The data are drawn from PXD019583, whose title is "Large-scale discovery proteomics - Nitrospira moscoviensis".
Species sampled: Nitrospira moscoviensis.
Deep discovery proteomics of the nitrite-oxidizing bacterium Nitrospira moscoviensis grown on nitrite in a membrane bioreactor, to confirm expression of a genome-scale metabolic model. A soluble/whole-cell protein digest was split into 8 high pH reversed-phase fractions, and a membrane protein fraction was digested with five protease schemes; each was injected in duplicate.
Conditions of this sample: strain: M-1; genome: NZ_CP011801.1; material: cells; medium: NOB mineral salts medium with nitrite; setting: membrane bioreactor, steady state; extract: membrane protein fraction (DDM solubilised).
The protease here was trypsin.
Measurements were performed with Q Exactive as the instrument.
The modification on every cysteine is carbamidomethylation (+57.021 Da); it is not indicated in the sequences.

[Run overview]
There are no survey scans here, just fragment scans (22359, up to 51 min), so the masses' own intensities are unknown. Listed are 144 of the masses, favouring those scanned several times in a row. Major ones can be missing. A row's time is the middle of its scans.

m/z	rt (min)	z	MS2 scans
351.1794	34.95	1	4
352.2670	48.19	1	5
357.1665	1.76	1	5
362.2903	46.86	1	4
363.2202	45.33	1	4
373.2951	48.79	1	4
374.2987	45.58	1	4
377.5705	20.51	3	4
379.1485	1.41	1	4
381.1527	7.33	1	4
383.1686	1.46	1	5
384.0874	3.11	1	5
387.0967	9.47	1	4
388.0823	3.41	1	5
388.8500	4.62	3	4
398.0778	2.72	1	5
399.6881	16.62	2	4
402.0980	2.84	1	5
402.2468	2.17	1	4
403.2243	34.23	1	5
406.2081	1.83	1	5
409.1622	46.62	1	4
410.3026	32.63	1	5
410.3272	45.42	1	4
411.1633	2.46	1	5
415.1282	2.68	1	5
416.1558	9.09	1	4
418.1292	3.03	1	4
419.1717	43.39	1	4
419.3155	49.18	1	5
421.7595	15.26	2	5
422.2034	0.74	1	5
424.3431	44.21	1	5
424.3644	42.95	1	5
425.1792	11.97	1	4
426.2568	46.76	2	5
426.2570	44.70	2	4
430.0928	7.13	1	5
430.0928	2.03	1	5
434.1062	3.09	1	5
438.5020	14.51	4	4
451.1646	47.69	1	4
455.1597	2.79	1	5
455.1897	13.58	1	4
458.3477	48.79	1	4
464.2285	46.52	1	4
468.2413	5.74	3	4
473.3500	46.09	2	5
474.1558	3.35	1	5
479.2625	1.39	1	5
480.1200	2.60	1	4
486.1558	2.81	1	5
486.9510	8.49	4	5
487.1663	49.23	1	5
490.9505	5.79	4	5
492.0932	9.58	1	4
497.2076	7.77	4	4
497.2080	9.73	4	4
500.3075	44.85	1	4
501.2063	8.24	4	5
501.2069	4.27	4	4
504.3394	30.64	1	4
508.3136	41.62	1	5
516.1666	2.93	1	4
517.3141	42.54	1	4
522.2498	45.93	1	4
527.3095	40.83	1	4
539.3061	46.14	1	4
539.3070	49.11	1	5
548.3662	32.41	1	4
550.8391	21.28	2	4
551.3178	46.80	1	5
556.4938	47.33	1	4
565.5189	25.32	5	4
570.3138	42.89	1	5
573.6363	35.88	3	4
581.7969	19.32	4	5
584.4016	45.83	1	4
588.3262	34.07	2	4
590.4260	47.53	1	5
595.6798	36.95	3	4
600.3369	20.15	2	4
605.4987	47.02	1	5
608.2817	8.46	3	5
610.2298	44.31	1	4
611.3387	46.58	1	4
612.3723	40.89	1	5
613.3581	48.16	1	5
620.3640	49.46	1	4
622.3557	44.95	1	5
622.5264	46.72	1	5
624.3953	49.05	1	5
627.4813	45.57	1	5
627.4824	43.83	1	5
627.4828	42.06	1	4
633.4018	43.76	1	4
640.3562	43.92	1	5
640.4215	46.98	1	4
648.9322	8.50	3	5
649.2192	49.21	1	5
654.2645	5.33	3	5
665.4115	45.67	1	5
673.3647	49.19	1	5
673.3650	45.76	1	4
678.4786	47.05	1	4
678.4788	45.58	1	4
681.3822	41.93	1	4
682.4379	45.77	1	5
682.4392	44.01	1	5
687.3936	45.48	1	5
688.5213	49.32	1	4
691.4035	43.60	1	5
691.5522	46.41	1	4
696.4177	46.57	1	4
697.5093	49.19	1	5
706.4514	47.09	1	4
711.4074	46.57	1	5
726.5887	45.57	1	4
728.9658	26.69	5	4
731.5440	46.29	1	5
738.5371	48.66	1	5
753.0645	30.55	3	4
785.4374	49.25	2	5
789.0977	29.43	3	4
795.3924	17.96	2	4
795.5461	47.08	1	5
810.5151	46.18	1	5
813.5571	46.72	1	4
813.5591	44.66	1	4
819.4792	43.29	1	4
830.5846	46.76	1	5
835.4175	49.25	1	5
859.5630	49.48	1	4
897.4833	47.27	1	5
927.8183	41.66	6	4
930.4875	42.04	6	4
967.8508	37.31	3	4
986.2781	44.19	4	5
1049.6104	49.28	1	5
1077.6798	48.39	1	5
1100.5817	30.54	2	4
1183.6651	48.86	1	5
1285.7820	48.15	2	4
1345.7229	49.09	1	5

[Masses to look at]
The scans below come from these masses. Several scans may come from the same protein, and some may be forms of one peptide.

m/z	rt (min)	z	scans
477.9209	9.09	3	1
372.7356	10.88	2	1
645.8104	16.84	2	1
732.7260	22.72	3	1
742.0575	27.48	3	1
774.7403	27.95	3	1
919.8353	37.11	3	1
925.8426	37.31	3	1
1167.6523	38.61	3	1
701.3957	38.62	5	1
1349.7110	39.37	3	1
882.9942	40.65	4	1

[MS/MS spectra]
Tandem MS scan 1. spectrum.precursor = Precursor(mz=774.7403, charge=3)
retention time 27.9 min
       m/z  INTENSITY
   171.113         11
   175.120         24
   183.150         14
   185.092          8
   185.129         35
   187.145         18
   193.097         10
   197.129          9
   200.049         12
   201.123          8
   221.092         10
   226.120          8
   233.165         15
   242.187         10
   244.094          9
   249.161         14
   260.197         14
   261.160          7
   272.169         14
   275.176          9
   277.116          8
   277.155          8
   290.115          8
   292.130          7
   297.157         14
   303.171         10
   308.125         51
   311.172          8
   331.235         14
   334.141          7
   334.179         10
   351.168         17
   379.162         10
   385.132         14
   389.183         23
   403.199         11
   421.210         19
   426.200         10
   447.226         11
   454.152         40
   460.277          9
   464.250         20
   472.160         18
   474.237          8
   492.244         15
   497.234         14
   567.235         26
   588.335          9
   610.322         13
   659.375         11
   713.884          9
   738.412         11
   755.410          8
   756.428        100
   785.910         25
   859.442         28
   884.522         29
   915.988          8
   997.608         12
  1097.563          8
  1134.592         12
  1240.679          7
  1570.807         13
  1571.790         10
Ion assignments: 260.197: y2+; 331.235: y3+; 460.277: y4+; 588.335: y6+; 659.375: y7+; 756.428: y8+; 884.522: y9+; 997.608: y10+; 1240.679: y12+; 713.884: y14++; 1570.807: y16+; 785.910: y16++; 859.442: y17++; 915.988: y18++; 185.129: b2+; 492.244: b5+; 242.187: y2-H2O+; 738.412: y8-H2O+; 311.172: b4-H2O+; 474.237: b5-H2O+; 464.250: a5+; 226.120: int PAG; 290.115: int SGY-H2O; 292.130: int FGS; 297.157: int PAGA; 308.125: int SGY; 334.179: int GYL; 379.162: int ASGY; 421.210: int SGYL; 426.200: int PAGAE; 497.234: int PAGAEA
Call: LASGYLFGSGEDQLKPAGAEALK
ID confidence: 0.99

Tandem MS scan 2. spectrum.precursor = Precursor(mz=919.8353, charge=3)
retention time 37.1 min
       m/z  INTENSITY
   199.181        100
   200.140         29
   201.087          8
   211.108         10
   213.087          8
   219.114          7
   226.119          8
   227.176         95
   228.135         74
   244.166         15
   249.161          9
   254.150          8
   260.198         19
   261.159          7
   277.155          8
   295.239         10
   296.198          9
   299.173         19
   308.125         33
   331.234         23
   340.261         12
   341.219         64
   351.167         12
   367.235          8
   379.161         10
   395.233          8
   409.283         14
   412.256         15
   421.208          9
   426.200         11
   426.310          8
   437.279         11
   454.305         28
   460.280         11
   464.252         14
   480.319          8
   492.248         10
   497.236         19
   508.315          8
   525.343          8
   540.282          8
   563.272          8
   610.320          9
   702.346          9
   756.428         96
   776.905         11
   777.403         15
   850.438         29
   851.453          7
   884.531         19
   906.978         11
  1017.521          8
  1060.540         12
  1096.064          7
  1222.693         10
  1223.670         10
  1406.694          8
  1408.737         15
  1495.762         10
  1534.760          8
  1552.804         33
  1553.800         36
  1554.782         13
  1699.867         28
Relative to scan 1, the neutral mass is about 435.28 Da heavier. Recurring here: that scan's y2+, y3+, y4+, y8+ and y9+.
Ion assignments: 260.198: y2+; 331.234: y3+; 460.280: y4+; 756.428: y8+; 884.531: y9+; 1222.693: y12+; 1408.737: y14+; 1495.762: y15+; 1552.804: y16+; 776.905: y16++; 1699.867: y17+; 850.438: y17++; 906.978: y18++; 1060.540: y21++; 1096.064: y22++; 227.176: b2+; 340.261: b3+; 454.305: b4+; 437.279: b4-NH3+; 199.181: a2+; 426.310: a4+; 200.140: int IN-CO; 201.087: int AE; 226.119: int PAG; 228.135: int IN; 249.161: int YL-CO; 261.159: int LF; 277.155: int YL; 299.173: int NLA; 308.125: int SGY; 341.219: int LIN; 379.161: int ASGY; 412.256: int INLA; 421.208: int SGYL; 426.200: int PAGAE; 497.236: int PAGAEA; 777.403: y16++ 13C; 1553.800: y16+ 13C
Call: LLINLASGYLFGSGED(-h2o)QLKPAGAEALK
ID confidence: 0.70
Could also be: LLINLASGYLFGSGE(-h2o)DQLKPAGAEALK - 0.15
These differ only in where the modification sits.

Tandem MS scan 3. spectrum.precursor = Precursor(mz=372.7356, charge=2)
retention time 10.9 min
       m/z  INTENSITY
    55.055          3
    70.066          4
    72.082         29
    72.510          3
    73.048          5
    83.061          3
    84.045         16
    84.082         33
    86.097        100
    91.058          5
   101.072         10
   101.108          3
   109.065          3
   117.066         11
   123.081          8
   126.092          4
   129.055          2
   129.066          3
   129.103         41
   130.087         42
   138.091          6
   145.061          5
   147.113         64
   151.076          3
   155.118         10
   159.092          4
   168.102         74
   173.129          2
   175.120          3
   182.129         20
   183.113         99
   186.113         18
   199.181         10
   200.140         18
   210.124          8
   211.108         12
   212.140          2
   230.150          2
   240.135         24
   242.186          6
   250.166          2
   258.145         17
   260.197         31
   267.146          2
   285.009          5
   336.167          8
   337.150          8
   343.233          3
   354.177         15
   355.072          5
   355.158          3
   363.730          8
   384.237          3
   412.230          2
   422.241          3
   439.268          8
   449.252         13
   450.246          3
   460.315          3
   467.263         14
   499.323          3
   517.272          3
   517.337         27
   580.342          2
Ion assignments: 147.113: y1+; 260.197: y2+; 460.315: y4+; 517.337: y5+; 129.103: y1-H2O+; 130.087: y1-NH3+; 242.186: y2-H2O+; 499.323: y5-H2O+; 250.166: y5-H2O++; 210.124: b2-H2O+; 211.108: b2-NH3+; 267.146: b3-H2O+; 354.177: b4-H2O+; 355.158: b4-NH3+; 467.263: b5-H2O+; 580.342: b6-H2O+; 101.072: a1+; 200.140: a2+; 363.730: precursor-H2O++; 117.066: int GS-CO; 145.061: int GS; 240.135: int GSI-H2O; 258.145: int GSI; 72.082: Imm-V; 84.045: Imm-Q-NH3; 84.082: Imm-K-NH3; 86.097: Imm-L/I; 101.108: Imm-K
Call: QVGSILK
ID confidence: 0.98

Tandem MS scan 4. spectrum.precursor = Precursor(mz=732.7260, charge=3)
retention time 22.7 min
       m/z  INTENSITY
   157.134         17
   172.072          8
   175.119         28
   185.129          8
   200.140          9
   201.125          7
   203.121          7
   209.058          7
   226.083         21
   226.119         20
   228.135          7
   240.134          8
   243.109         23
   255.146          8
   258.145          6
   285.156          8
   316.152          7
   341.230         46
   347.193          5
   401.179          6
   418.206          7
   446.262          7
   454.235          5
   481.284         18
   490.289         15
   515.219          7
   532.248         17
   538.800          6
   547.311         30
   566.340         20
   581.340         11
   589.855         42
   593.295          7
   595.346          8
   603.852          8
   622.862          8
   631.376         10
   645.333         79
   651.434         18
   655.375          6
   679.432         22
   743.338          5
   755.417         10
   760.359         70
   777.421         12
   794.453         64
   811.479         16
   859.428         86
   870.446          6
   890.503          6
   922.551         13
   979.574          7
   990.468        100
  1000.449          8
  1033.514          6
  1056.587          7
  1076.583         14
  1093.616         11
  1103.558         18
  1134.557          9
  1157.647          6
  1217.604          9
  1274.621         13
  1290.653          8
Ion assignments: 175.119: y1+; 418.206: y3+; 532.248: y4+; 645.333: y5+; 760.359: y6+; 859.428: y7+; 990.468: y8+; 1103.558: y9+; 1217.604: y10+; 1274.621: y11+; 185.129: b2+; 341.230: b3+; 566.340: b5+; 679.432: b6+; 794.453: b7+; 922.551: b8+; 979.574: b9+; 490.289: b9++; 1093.616: b10+; 547.311: b10++; 603.852: b11++; 401.179: y3-NH3+; 515.219: y4-NH3+; 743.338: y6-NH3+; 777.421: b7-NH3+; 481.284: b9-H2O++; 1076.583: b10-NH3+; 538.800: b10-NH3++; 595.346: b11-NH3++; 157.134: a2+; 651.434: a6+; 172.072: int GN; 200.140: int NI-CO; 226.119: int PQ; 228.135: int NI; 285.156: int GNI; 454.235: int PQID
Call: ALRPQIDKGNIMVDLNNER
ID confidence: 0.99
Probable co-eluting peptide: NQTTELALM(ox)VAEK, charge 2, m/z 732.38; its peaks: 243.109: b2+; 347.193: y3+; 446.262: y4+; 593.295: y5+; 890.503: y8+

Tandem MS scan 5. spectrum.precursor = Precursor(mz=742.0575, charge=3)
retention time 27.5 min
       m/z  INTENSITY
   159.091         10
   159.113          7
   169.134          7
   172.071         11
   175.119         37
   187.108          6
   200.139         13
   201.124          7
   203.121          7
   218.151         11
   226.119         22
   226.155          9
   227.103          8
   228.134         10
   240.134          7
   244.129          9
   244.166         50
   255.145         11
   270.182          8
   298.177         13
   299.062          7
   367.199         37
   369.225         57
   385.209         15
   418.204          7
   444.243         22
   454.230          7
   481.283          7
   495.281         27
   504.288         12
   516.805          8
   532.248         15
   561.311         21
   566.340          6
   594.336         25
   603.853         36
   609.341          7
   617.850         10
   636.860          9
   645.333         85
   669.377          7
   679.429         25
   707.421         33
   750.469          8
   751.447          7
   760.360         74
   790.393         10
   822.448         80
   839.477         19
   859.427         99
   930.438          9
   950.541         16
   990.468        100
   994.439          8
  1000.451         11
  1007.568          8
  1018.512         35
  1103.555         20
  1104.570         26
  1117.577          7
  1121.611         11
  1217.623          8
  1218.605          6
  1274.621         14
Compared with scan 4, this peptide measures about 27.99 Da heavier. The peaks in common include scan 4's y3+, y4+, y5+, y6+, y7+, y8+, y9+ and y11+. Moved by the same mass: that scan's b3+ to 369.225, b5+ to 594.336, b6+ to 707.421, b7+ to 822.448, b8+ to 950.541.
Ion assignments: 175.119: y1+; 418.204: y3+; 532.248: y4+; 645.333: y5+; 760.360: y6+; 859.427: y7+; 990.468: y8+; 1103.555: y9+; 1274.621: y11+; 369.225: b3+; 594.336: b5+; 707.421: b6+; 822.448: b7+; 950.541: b8+; 1007.568: b9+; 504.288: b9++; 1121.611: b10+; 561.311: b10++; 617.850: b11++; 495.281: b9-H2O++; 609.341: b11-NH3++; 566.340: a5+; 679.429: a6+; 172.071: int GN; 200.139: int NI-CO; 226.119: int PQ; 228.134: int NI; 244.129: int DK; 454.230: int PQID
Call: (fo)-ALRPQIDKGNIMVDLNNER
ID confidence: 0.85

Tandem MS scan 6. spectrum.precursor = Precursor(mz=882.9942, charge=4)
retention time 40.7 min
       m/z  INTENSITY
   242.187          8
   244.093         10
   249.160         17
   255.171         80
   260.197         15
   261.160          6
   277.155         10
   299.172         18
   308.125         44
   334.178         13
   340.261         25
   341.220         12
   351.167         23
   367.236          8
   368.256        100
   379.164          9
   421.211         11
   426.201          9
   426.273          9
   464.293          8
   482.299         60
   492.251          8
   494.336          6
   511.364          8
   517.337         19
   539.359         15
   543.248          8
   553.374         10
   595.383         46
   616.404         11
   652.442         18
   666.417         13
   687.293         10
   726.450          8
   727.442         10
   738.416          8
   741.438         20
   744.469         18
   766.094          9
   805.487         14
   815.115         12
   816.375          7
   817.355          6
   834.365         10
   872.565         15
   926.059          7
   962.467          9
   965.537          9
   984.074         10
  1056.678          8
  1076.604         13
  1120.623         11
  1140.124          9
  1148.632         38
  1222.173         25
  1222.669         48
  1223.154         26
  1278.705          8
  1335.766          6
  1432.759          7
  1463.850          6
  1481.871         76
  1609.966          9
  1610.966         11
Ion assignments: 260.197: y2+; 517.337: y5+; 616.404: y6+; 744.469: y7+; 872.565: y8+; 1056.678: y10+; 1481.871: y15+; 741.438: y15++; 1609.966: y16+; 805.487: y16++; 926.059: y18++; 1076.604: y21++; 1148.632: y23++; 766.094: y23+++; 1222.173: y24++; 815.115: y24+++; 1278.705: y25++; 255.171: b2+; 368.256: b3+; 482.299: b4+; 595.383: b5+; 666.417: b6+; 242.187: y2-H2O+; 726.450: y7-H2O+; 727.442: y7-NH3+; 1463.850: y15-H2O+; 1140.124: y23-NH3++; 464.293: b4-H2O+; 340.261: a3+; 244.093: int DQ; 249.160: int YL-CO; 261.160: int LF; 277.155: int YL; 299.172: int NLA; 308.125: int SGY; 334.178: int GYL; 341.220: int LIN; 379.164: int ASGY; 421.211: int SGYL; 426.201: int PAGAE; 1222.669: y24++ 13C; 1610.966: y16+ 13C
Call: (fo)-LLINLASGYLFGSGEDQLKPAGAEALKQVGSILK
ID confidence: 0.90

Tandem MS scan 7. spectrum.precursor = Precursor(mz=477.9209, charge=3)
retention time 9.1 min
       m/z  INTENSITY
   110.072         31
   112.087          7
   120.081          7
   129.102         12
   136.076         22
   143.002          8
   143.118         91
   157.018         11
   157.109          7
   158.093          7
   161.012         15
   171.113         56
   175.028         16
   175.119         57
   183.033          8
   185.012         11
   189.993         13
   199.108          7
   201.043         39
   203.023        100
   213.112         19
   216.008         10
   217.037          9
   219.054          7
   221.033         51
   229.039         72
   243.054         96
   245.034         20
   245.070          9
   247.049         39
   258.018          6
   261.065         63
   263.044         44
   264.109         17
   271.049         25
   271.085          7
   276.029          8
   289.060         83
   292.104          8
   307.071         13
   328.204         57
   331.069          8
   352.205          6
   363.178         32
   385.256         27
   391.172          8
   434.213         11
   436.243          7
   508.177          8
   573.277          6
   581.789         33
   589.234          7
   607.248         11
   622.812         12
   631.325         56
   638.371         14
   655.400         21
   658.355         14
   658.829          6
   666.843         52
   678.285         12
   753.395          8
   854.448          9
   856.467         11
Ion assignments: 175.119: y1+; 385.256: y3+; 655.400: y5+; 328.204: y5++; 436.243: y7++; 581.789: y10++; 631.325: y11++; 666.843: y12++; 171.113: b2+; 157.109: y1-H2O+; 158.093: y1-NH3+; 638.371: y5-NH3+; 753.395: y6-NH3+; 854.448: y7-NH3+; 573.277: y10-NH3++; 622.812: y11-NH3++; 143.118: a2+; 292.104: int D(-h2o)GH; 391.172: int VD(-h2o)GH; 110.072: Imm-H; 112.087: Imm-R-NH3
Call: VAVD(-h2o)GHTDNRPIR
ID confidence: 0.80
Could also be: VAVDGHTD(-h2o)NRPIR - 0.05
These differ only in where the modification sits.

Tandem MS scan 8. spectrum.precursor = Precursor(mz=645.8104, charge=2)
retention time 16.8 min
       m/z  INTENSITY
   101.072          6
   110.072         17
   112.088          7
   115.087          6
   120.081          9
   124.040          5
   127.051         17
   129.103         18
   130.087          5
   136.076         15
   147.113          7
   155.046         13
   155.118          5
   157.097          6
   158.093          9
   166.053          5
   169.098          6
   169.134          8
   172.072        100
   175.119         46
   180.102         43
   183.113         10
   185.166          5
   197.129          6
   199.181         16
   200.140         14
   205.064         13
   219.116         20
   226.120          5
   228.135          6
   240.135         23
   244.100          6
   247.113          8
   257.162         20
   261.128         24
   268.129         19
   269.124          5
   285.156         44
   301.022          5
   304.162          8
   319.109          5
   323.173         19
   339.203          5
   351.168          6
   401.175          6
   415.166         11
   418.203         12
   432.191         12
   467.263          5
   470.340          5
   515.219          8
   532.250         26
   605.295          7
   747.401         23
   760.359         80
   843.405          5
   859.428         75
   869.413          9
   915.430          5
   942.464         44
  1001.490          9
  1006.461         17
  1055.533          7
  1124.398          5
Relative to scan 4, the neutral mass is about 905.55 Da lighter. The peaks in common include that scan's y1+, y3+, y4+, y6+ and y7+.
Ion assignments: 175.119: y1+; 304.162: y2+; 418.203: y3+; 532.250: y4+; 323.173: y5++; 760.359: y6+; 859.428: y7+; 1006.461: y8+; 172.072: b2+; 285.156: b3+; 432.191: b4+; 158.093: y1-NH3+; 401.175: y3-NH3+; 515.219: y4-NH3+; 942.464: y8-CH4SO+; 155.046: b2-NH3+; 268.129: b3-NH3+; 415.166: b4-NH3+; 467.263: b5-CH4SO+; 257.162: a3+; 200.140: int NI-CO; 219.116: int M(ox)V-CO; 228.135: int NI; 247.113: int M(ox)V; 261.128: int IM(ox); 112.088: Imm-R-NH3
Call: GNIM(ox)VDLNNER
ID confidence: 0.99

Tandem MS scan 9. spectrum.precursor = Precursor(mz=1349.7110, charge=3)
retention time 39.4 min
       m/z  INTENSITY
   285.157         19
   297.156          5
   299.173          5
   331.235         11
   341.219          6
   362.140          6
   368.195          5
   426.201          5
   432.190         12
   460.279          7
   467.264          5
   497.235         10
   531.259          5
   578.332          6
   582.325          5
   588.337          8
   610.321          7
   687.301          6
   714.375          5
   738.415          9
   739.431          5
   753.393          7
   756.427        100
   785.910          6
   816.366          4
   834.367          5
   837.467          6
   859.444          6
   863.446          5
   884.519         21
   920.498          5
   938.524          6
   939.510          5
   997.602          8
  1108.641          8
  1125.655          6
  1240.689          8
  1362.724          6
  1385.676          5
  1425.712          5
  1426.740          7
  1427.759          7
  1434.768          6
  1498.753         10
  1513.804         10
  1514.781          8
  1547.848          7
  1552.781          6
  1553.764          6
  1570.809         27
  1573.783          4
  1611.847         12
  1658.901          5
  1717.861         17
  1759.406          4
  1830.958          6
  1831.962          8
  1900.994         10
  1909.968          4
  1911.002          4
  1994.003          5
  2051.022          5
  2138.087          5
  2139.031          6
Relative to scan 1, this peptide measures about 1724.91 Da heavier. Recurring here: that scan's y6+, y8+, y9+, y10+, y12+, y16+, y16++ and y17++.
Ion assignments: 331.235: y3+; 460.279: y4+; 588.337: y6+; 756.427: y8+; 884.519: y9+; 997.602: y10+; 1125.655: y11+; 1240.689: y12+; 1426.740: y14+; 1513.804: y15+; 1570.809: y16+; 785.910: y16++; 1717.861: y17+; 859.444: y17++; 1830.958: y18+; 1994.003: y19+; 2051.022: y20+; 2138.087: y21+; 285.157: b3+; 432.190: b4+; 531.259: b5+; 1385.676: b12+; 1498.753: b13+; 1611.847: b14+; 863.446: b15++; 738.415: y8-H2O+; 1108.641: y11-NH3+; 1552.781: y16-H2O+; 1553.764: y16-NH3+; 368.195: b4-CH4SO+; 467.264: b5-CH4SO+; 1434.768: b13-CH4SO+; 1547.848: b14-CH4SO+; 1573.783: b29-NH3++; 297.156: int PAGA; 299.173: int NLA; 341.219: int LIN; 362.140: int M(ox)VD; 426.201: int PAGAE; 497.235: int PAGAEA; 1831.962: y18+ 13C
Call: GNIM(ox)VDLNNERLLINLASGYLFGSGEDQLKPAGAEALK
ID confidence: 0.99

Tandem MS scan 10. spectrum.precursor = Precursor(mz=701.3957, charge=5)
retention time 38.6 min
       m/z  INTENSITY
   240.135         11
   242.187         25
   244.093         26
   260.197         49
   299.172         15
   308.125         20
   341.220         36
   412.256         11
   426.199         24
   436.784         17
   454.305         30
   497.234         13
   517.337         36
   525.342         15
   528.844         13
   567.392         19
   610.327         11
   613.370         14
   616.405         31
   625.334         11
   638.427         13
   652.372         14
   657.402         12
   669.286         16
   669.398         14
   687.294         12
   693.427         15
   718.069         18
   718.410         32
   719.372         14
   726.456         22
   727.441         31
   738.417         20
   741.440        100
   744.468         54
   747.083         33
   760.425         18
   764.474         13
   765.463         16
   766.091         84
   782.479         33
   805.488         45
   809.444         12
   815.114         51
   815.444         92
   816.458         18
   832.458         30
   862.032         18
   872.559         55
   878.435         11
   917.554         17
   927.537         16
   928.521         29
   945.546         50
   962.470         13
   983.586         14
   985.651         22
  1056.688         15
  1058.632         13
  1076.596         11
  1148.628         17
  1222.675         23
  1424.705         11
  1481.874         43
Ion assignments: 260.197: y2+; 517.337: y5+; 616.405: y6+; 744.468: y7+; 872.559: y8+; 436.784: y8++; 985.651: y9+; 1056.688: y10+; 528.844: y10++; 657.402: y13++; 1481.874: y15+; 741.440: y15++; 805.488: y16++; 862.032: y17++; 983.586: y19++; 1076.596: y21++; 718.069: y21+++; 747.083: y22+++; 1148.628: y23++; 766.091: y23+++; 815.114: y24+++; 454.305: b4+; 567.392: b5+; 638.427: b6+; 782.479: b8+; 945.546: b9+; 1058.632: b10+; 242.187: y2-H2O+; 726.456: y7-H2O+; 727.441: y7-NH3+; 917.554: y18-NH3++; 764.474: b8-H2O+; 765.463: b8-NH3+; 927.537: b9-H2O+; 928.521: b9-NH3+; 244.093: int DQ; 299.172: int NLA; 308.125: int SGY; 341.220: int LIN; 412.256: int INLA; 426.199: int PAGAE; 497.234: int PAGAEA; 718.410: y21+++ 13C; 815.444: y24+++ 13C
Call: LLINLASGYLFGSGEDQLKPAGAEALKQVGSILK via the M+2 peak
ID confidence: 0.98

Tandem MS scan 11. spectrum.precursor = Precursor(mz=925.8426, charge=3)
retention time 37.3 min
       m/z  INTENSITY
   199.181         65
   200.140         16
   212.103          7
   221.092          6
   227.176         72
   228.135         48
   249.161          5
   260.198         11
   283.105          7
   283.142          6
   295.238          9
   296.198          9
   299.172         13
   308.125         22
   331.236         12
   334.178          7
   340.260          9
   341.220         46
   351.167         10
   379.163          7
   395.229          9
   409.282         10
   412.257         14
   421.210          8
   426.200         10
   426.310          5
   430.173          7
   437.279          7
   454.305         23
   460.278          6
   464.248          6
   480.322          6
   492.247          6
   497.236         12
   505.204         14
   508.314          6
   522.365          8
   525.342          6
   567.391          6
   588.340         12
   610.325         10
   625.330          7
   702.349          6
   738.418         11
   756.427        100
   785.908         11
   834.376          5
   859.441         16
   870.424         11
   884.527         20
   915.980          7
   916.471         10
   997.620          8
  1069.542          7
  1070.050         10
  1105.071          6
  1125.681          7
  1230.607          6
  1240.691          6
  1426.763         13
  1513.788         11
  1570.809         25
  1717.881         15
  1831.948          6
Against scan 1, the neutral mass is about 453.31 Da heavier. The peaks in common include that scan's y8+, y9+, y10+, y12+, y16+, y16++, y17++ and y18++.
Ion assignments: 260.198: y2+; 331.236: y3+; 460.278: y4+; 588.340: y6+; 756.427: y8+; 884.527: y9+; 997.620: y10+; 1125.681: y11+; 1240.691: y12+; 1426.763: y14+; 1513.788: y15+; 1570.809: y16+; 785.908: y16++; 1717.881: y17+; 859.441: y17++; 915.980: y18++; 1069.542: y21++; 1105.071: y22++; 227.176: b2+; 340.260: b3+; 454.305: b4+; 567.391: b5+; 738.418: y8-H2O+; 437.279: b4-NH3+; 199.181: a2+; 426.310: a4+; 200.140: int IN-CO; 221.092: int GY; 228.135: int IN; 299.172: int NLA; 308.125: int SGY; 334.178: int GYL; 341.220: int LIN; 379.163: int ASGY; 412.257: int INLA; 421.210: int SGYL; 426.200: int PAGAE; 497.236: int PAGAEA; 1070.050: y21++ 13C
Call: LLINLASGYLFGSGEDQLKPAGAEALK
ID confidence: 0.99

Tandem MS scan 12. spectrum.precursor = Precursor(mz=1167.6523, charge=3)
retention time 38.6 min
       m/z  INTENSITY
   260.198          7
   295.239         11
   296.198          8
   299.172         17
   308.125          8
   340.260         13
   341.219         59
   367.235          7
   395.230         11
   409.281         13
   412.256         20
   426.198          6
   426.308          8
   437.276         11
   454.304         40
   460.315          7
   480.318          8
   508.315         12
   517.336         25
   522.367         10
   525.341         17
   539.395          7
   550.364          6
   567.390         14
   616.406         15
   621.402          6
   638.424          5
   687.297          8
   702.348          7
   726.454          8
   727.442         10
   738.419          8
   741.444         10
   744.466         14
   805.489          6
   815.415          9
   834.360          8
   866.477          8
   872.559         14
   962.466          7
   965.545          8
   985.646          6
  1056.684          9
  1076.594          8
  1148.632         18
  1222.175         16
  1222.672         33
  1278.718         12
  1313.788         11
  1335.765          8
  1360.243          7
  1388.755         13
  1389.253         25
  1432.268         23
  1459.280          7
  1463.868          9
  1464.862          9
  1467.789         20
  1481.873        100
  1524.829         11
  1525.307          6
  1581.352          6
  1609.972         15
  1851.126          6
Against scan 6, the neutral mass is about 28.01 Da lighter. Recurring here: that scan's y10+, y15+, y15++, y16+, y16++, y23++, y24++ and y25++.
Ion assignments: 260.198: y2+; 460.315: y4+; 517.336: y5+; 616.406: y6+; 744.466: y7+; 872.559: y8+; 985.646: y9+; 1056.684: y10+; 1313.788: y13+; 1481.873: y15+; 741.444: y15++; 1609.972: y16+; 805.489: y16++; 1851.126: y18+; 1148.632: y23++; 1222.175: y24++; 1278.718: y25++; 1360.243: y26++; 1388.755: y27++; 1432.268: y28++; 1467.789: y29++; 1581.352: y31++; 340.260: b3+; 454.304: b4+; 567.390: b5+; 638.424: b6+; 726.454: y7-H2O+; 727.442: y7-NH3+; 1463.868: y15-H2O+; 1464.862: y15-NH3+; 1459.280: y29-NH3++; 437.276: b4-NH3+; 550.364: b5-NH3+; 621.402: b6-NH3+; 426.308: a4+; 539.395: a5+; 299.172: int NLA; 308.125: int SGY; 341.219: int LIN; 412.256: int INLA; 426.198: int PAGAE; 1222.672: y24++ 13C; 1389.253: y27++ 13C
Call: LLINLASGYLFGSGEDQLKPAGAEALKQVGSILK
ID confidence: 0.99

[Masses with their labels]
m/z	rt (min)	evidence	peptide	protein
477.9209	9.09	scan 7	VAVD(-h2o)GHTDNRPIR (site uncertain)	Putative Outer membrane protein, OmpA/MotB family (A0A0K2G6R5)
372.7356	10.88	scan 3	QVGSILK	Putative Outer membrane protein, OmpA/MotB family (A0A0K2G6R5)
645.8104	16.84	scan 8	GNIM(ox)VDLNNER	Putative Outer membrane protein, OmpA/MotB family (A0A0K2G6R5)
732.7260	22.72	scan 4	ALRPQIDKGNIMVDLNNER	Putative Outer membrane protein, OmpA/MotB family (A0A0K2G6R5)
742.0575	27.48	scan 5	(fo)-ALRPQIDKGNIMVDLNNER	Putative Outer membrane protein, OmpA/MotB family (A0A0K2G6R5)
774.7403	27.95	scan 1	LASGYLFGSGEDQLKPAGAEALK	Putative Outer membrane protein, OmpA/MotB family (A0A0K2G6R5)
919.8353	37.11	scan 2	LLINLASGYLFGSGED(-h2o)QLKPAGAEALK (site uncertain)	Putative Outer membrane protein, OmpA/MotB family (A0A0K2G6R5)
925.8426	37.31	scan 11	LLINLASGYLFGSGEDQLKPAGAEALK	Putative Outer membrane protein, OmpA/MotB family (A0A0K2G6R5)
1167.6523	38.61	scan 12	LLINLASGYLFGSGEDQLKPAGAEALKQVGSILK	Putative Outer membrane protein, OmpA/MotB family (A0A0K2G6R5)
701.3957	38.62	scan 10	LLINLASGYLFGSGEDQLKPAGAEALKQVGSILK via the M+2 peak	Putative Outer membrane protein, OmpA/MotB family (A0A0K2G6R5)
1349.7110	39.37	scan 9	GNIM(ox)VDLNNERLLINLASGYLFGSGEDQLKPAGAEALK	Putative Outer membrane protein, OmpA/MotB family (A0A0K2G6R5)
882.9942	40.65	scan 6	(fo)-LLINLASGYLFGSGEDQLKPAGAEALKQVGSILK	Putative Outer membrane protein, OmpA/MotB family (A0A0K2G6R5)

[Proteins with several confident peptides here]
- Scans 1, 2, 3, 4, 5, 6, 7, 8, 9, 10, 11 and 12: 8 peptides of Putative Outer membrane protein, OmpA/MotB family (NITMOv2_0198, A0A0K2G6R5). These scans cover residues 279-331 and 338-350 of its 415 residues.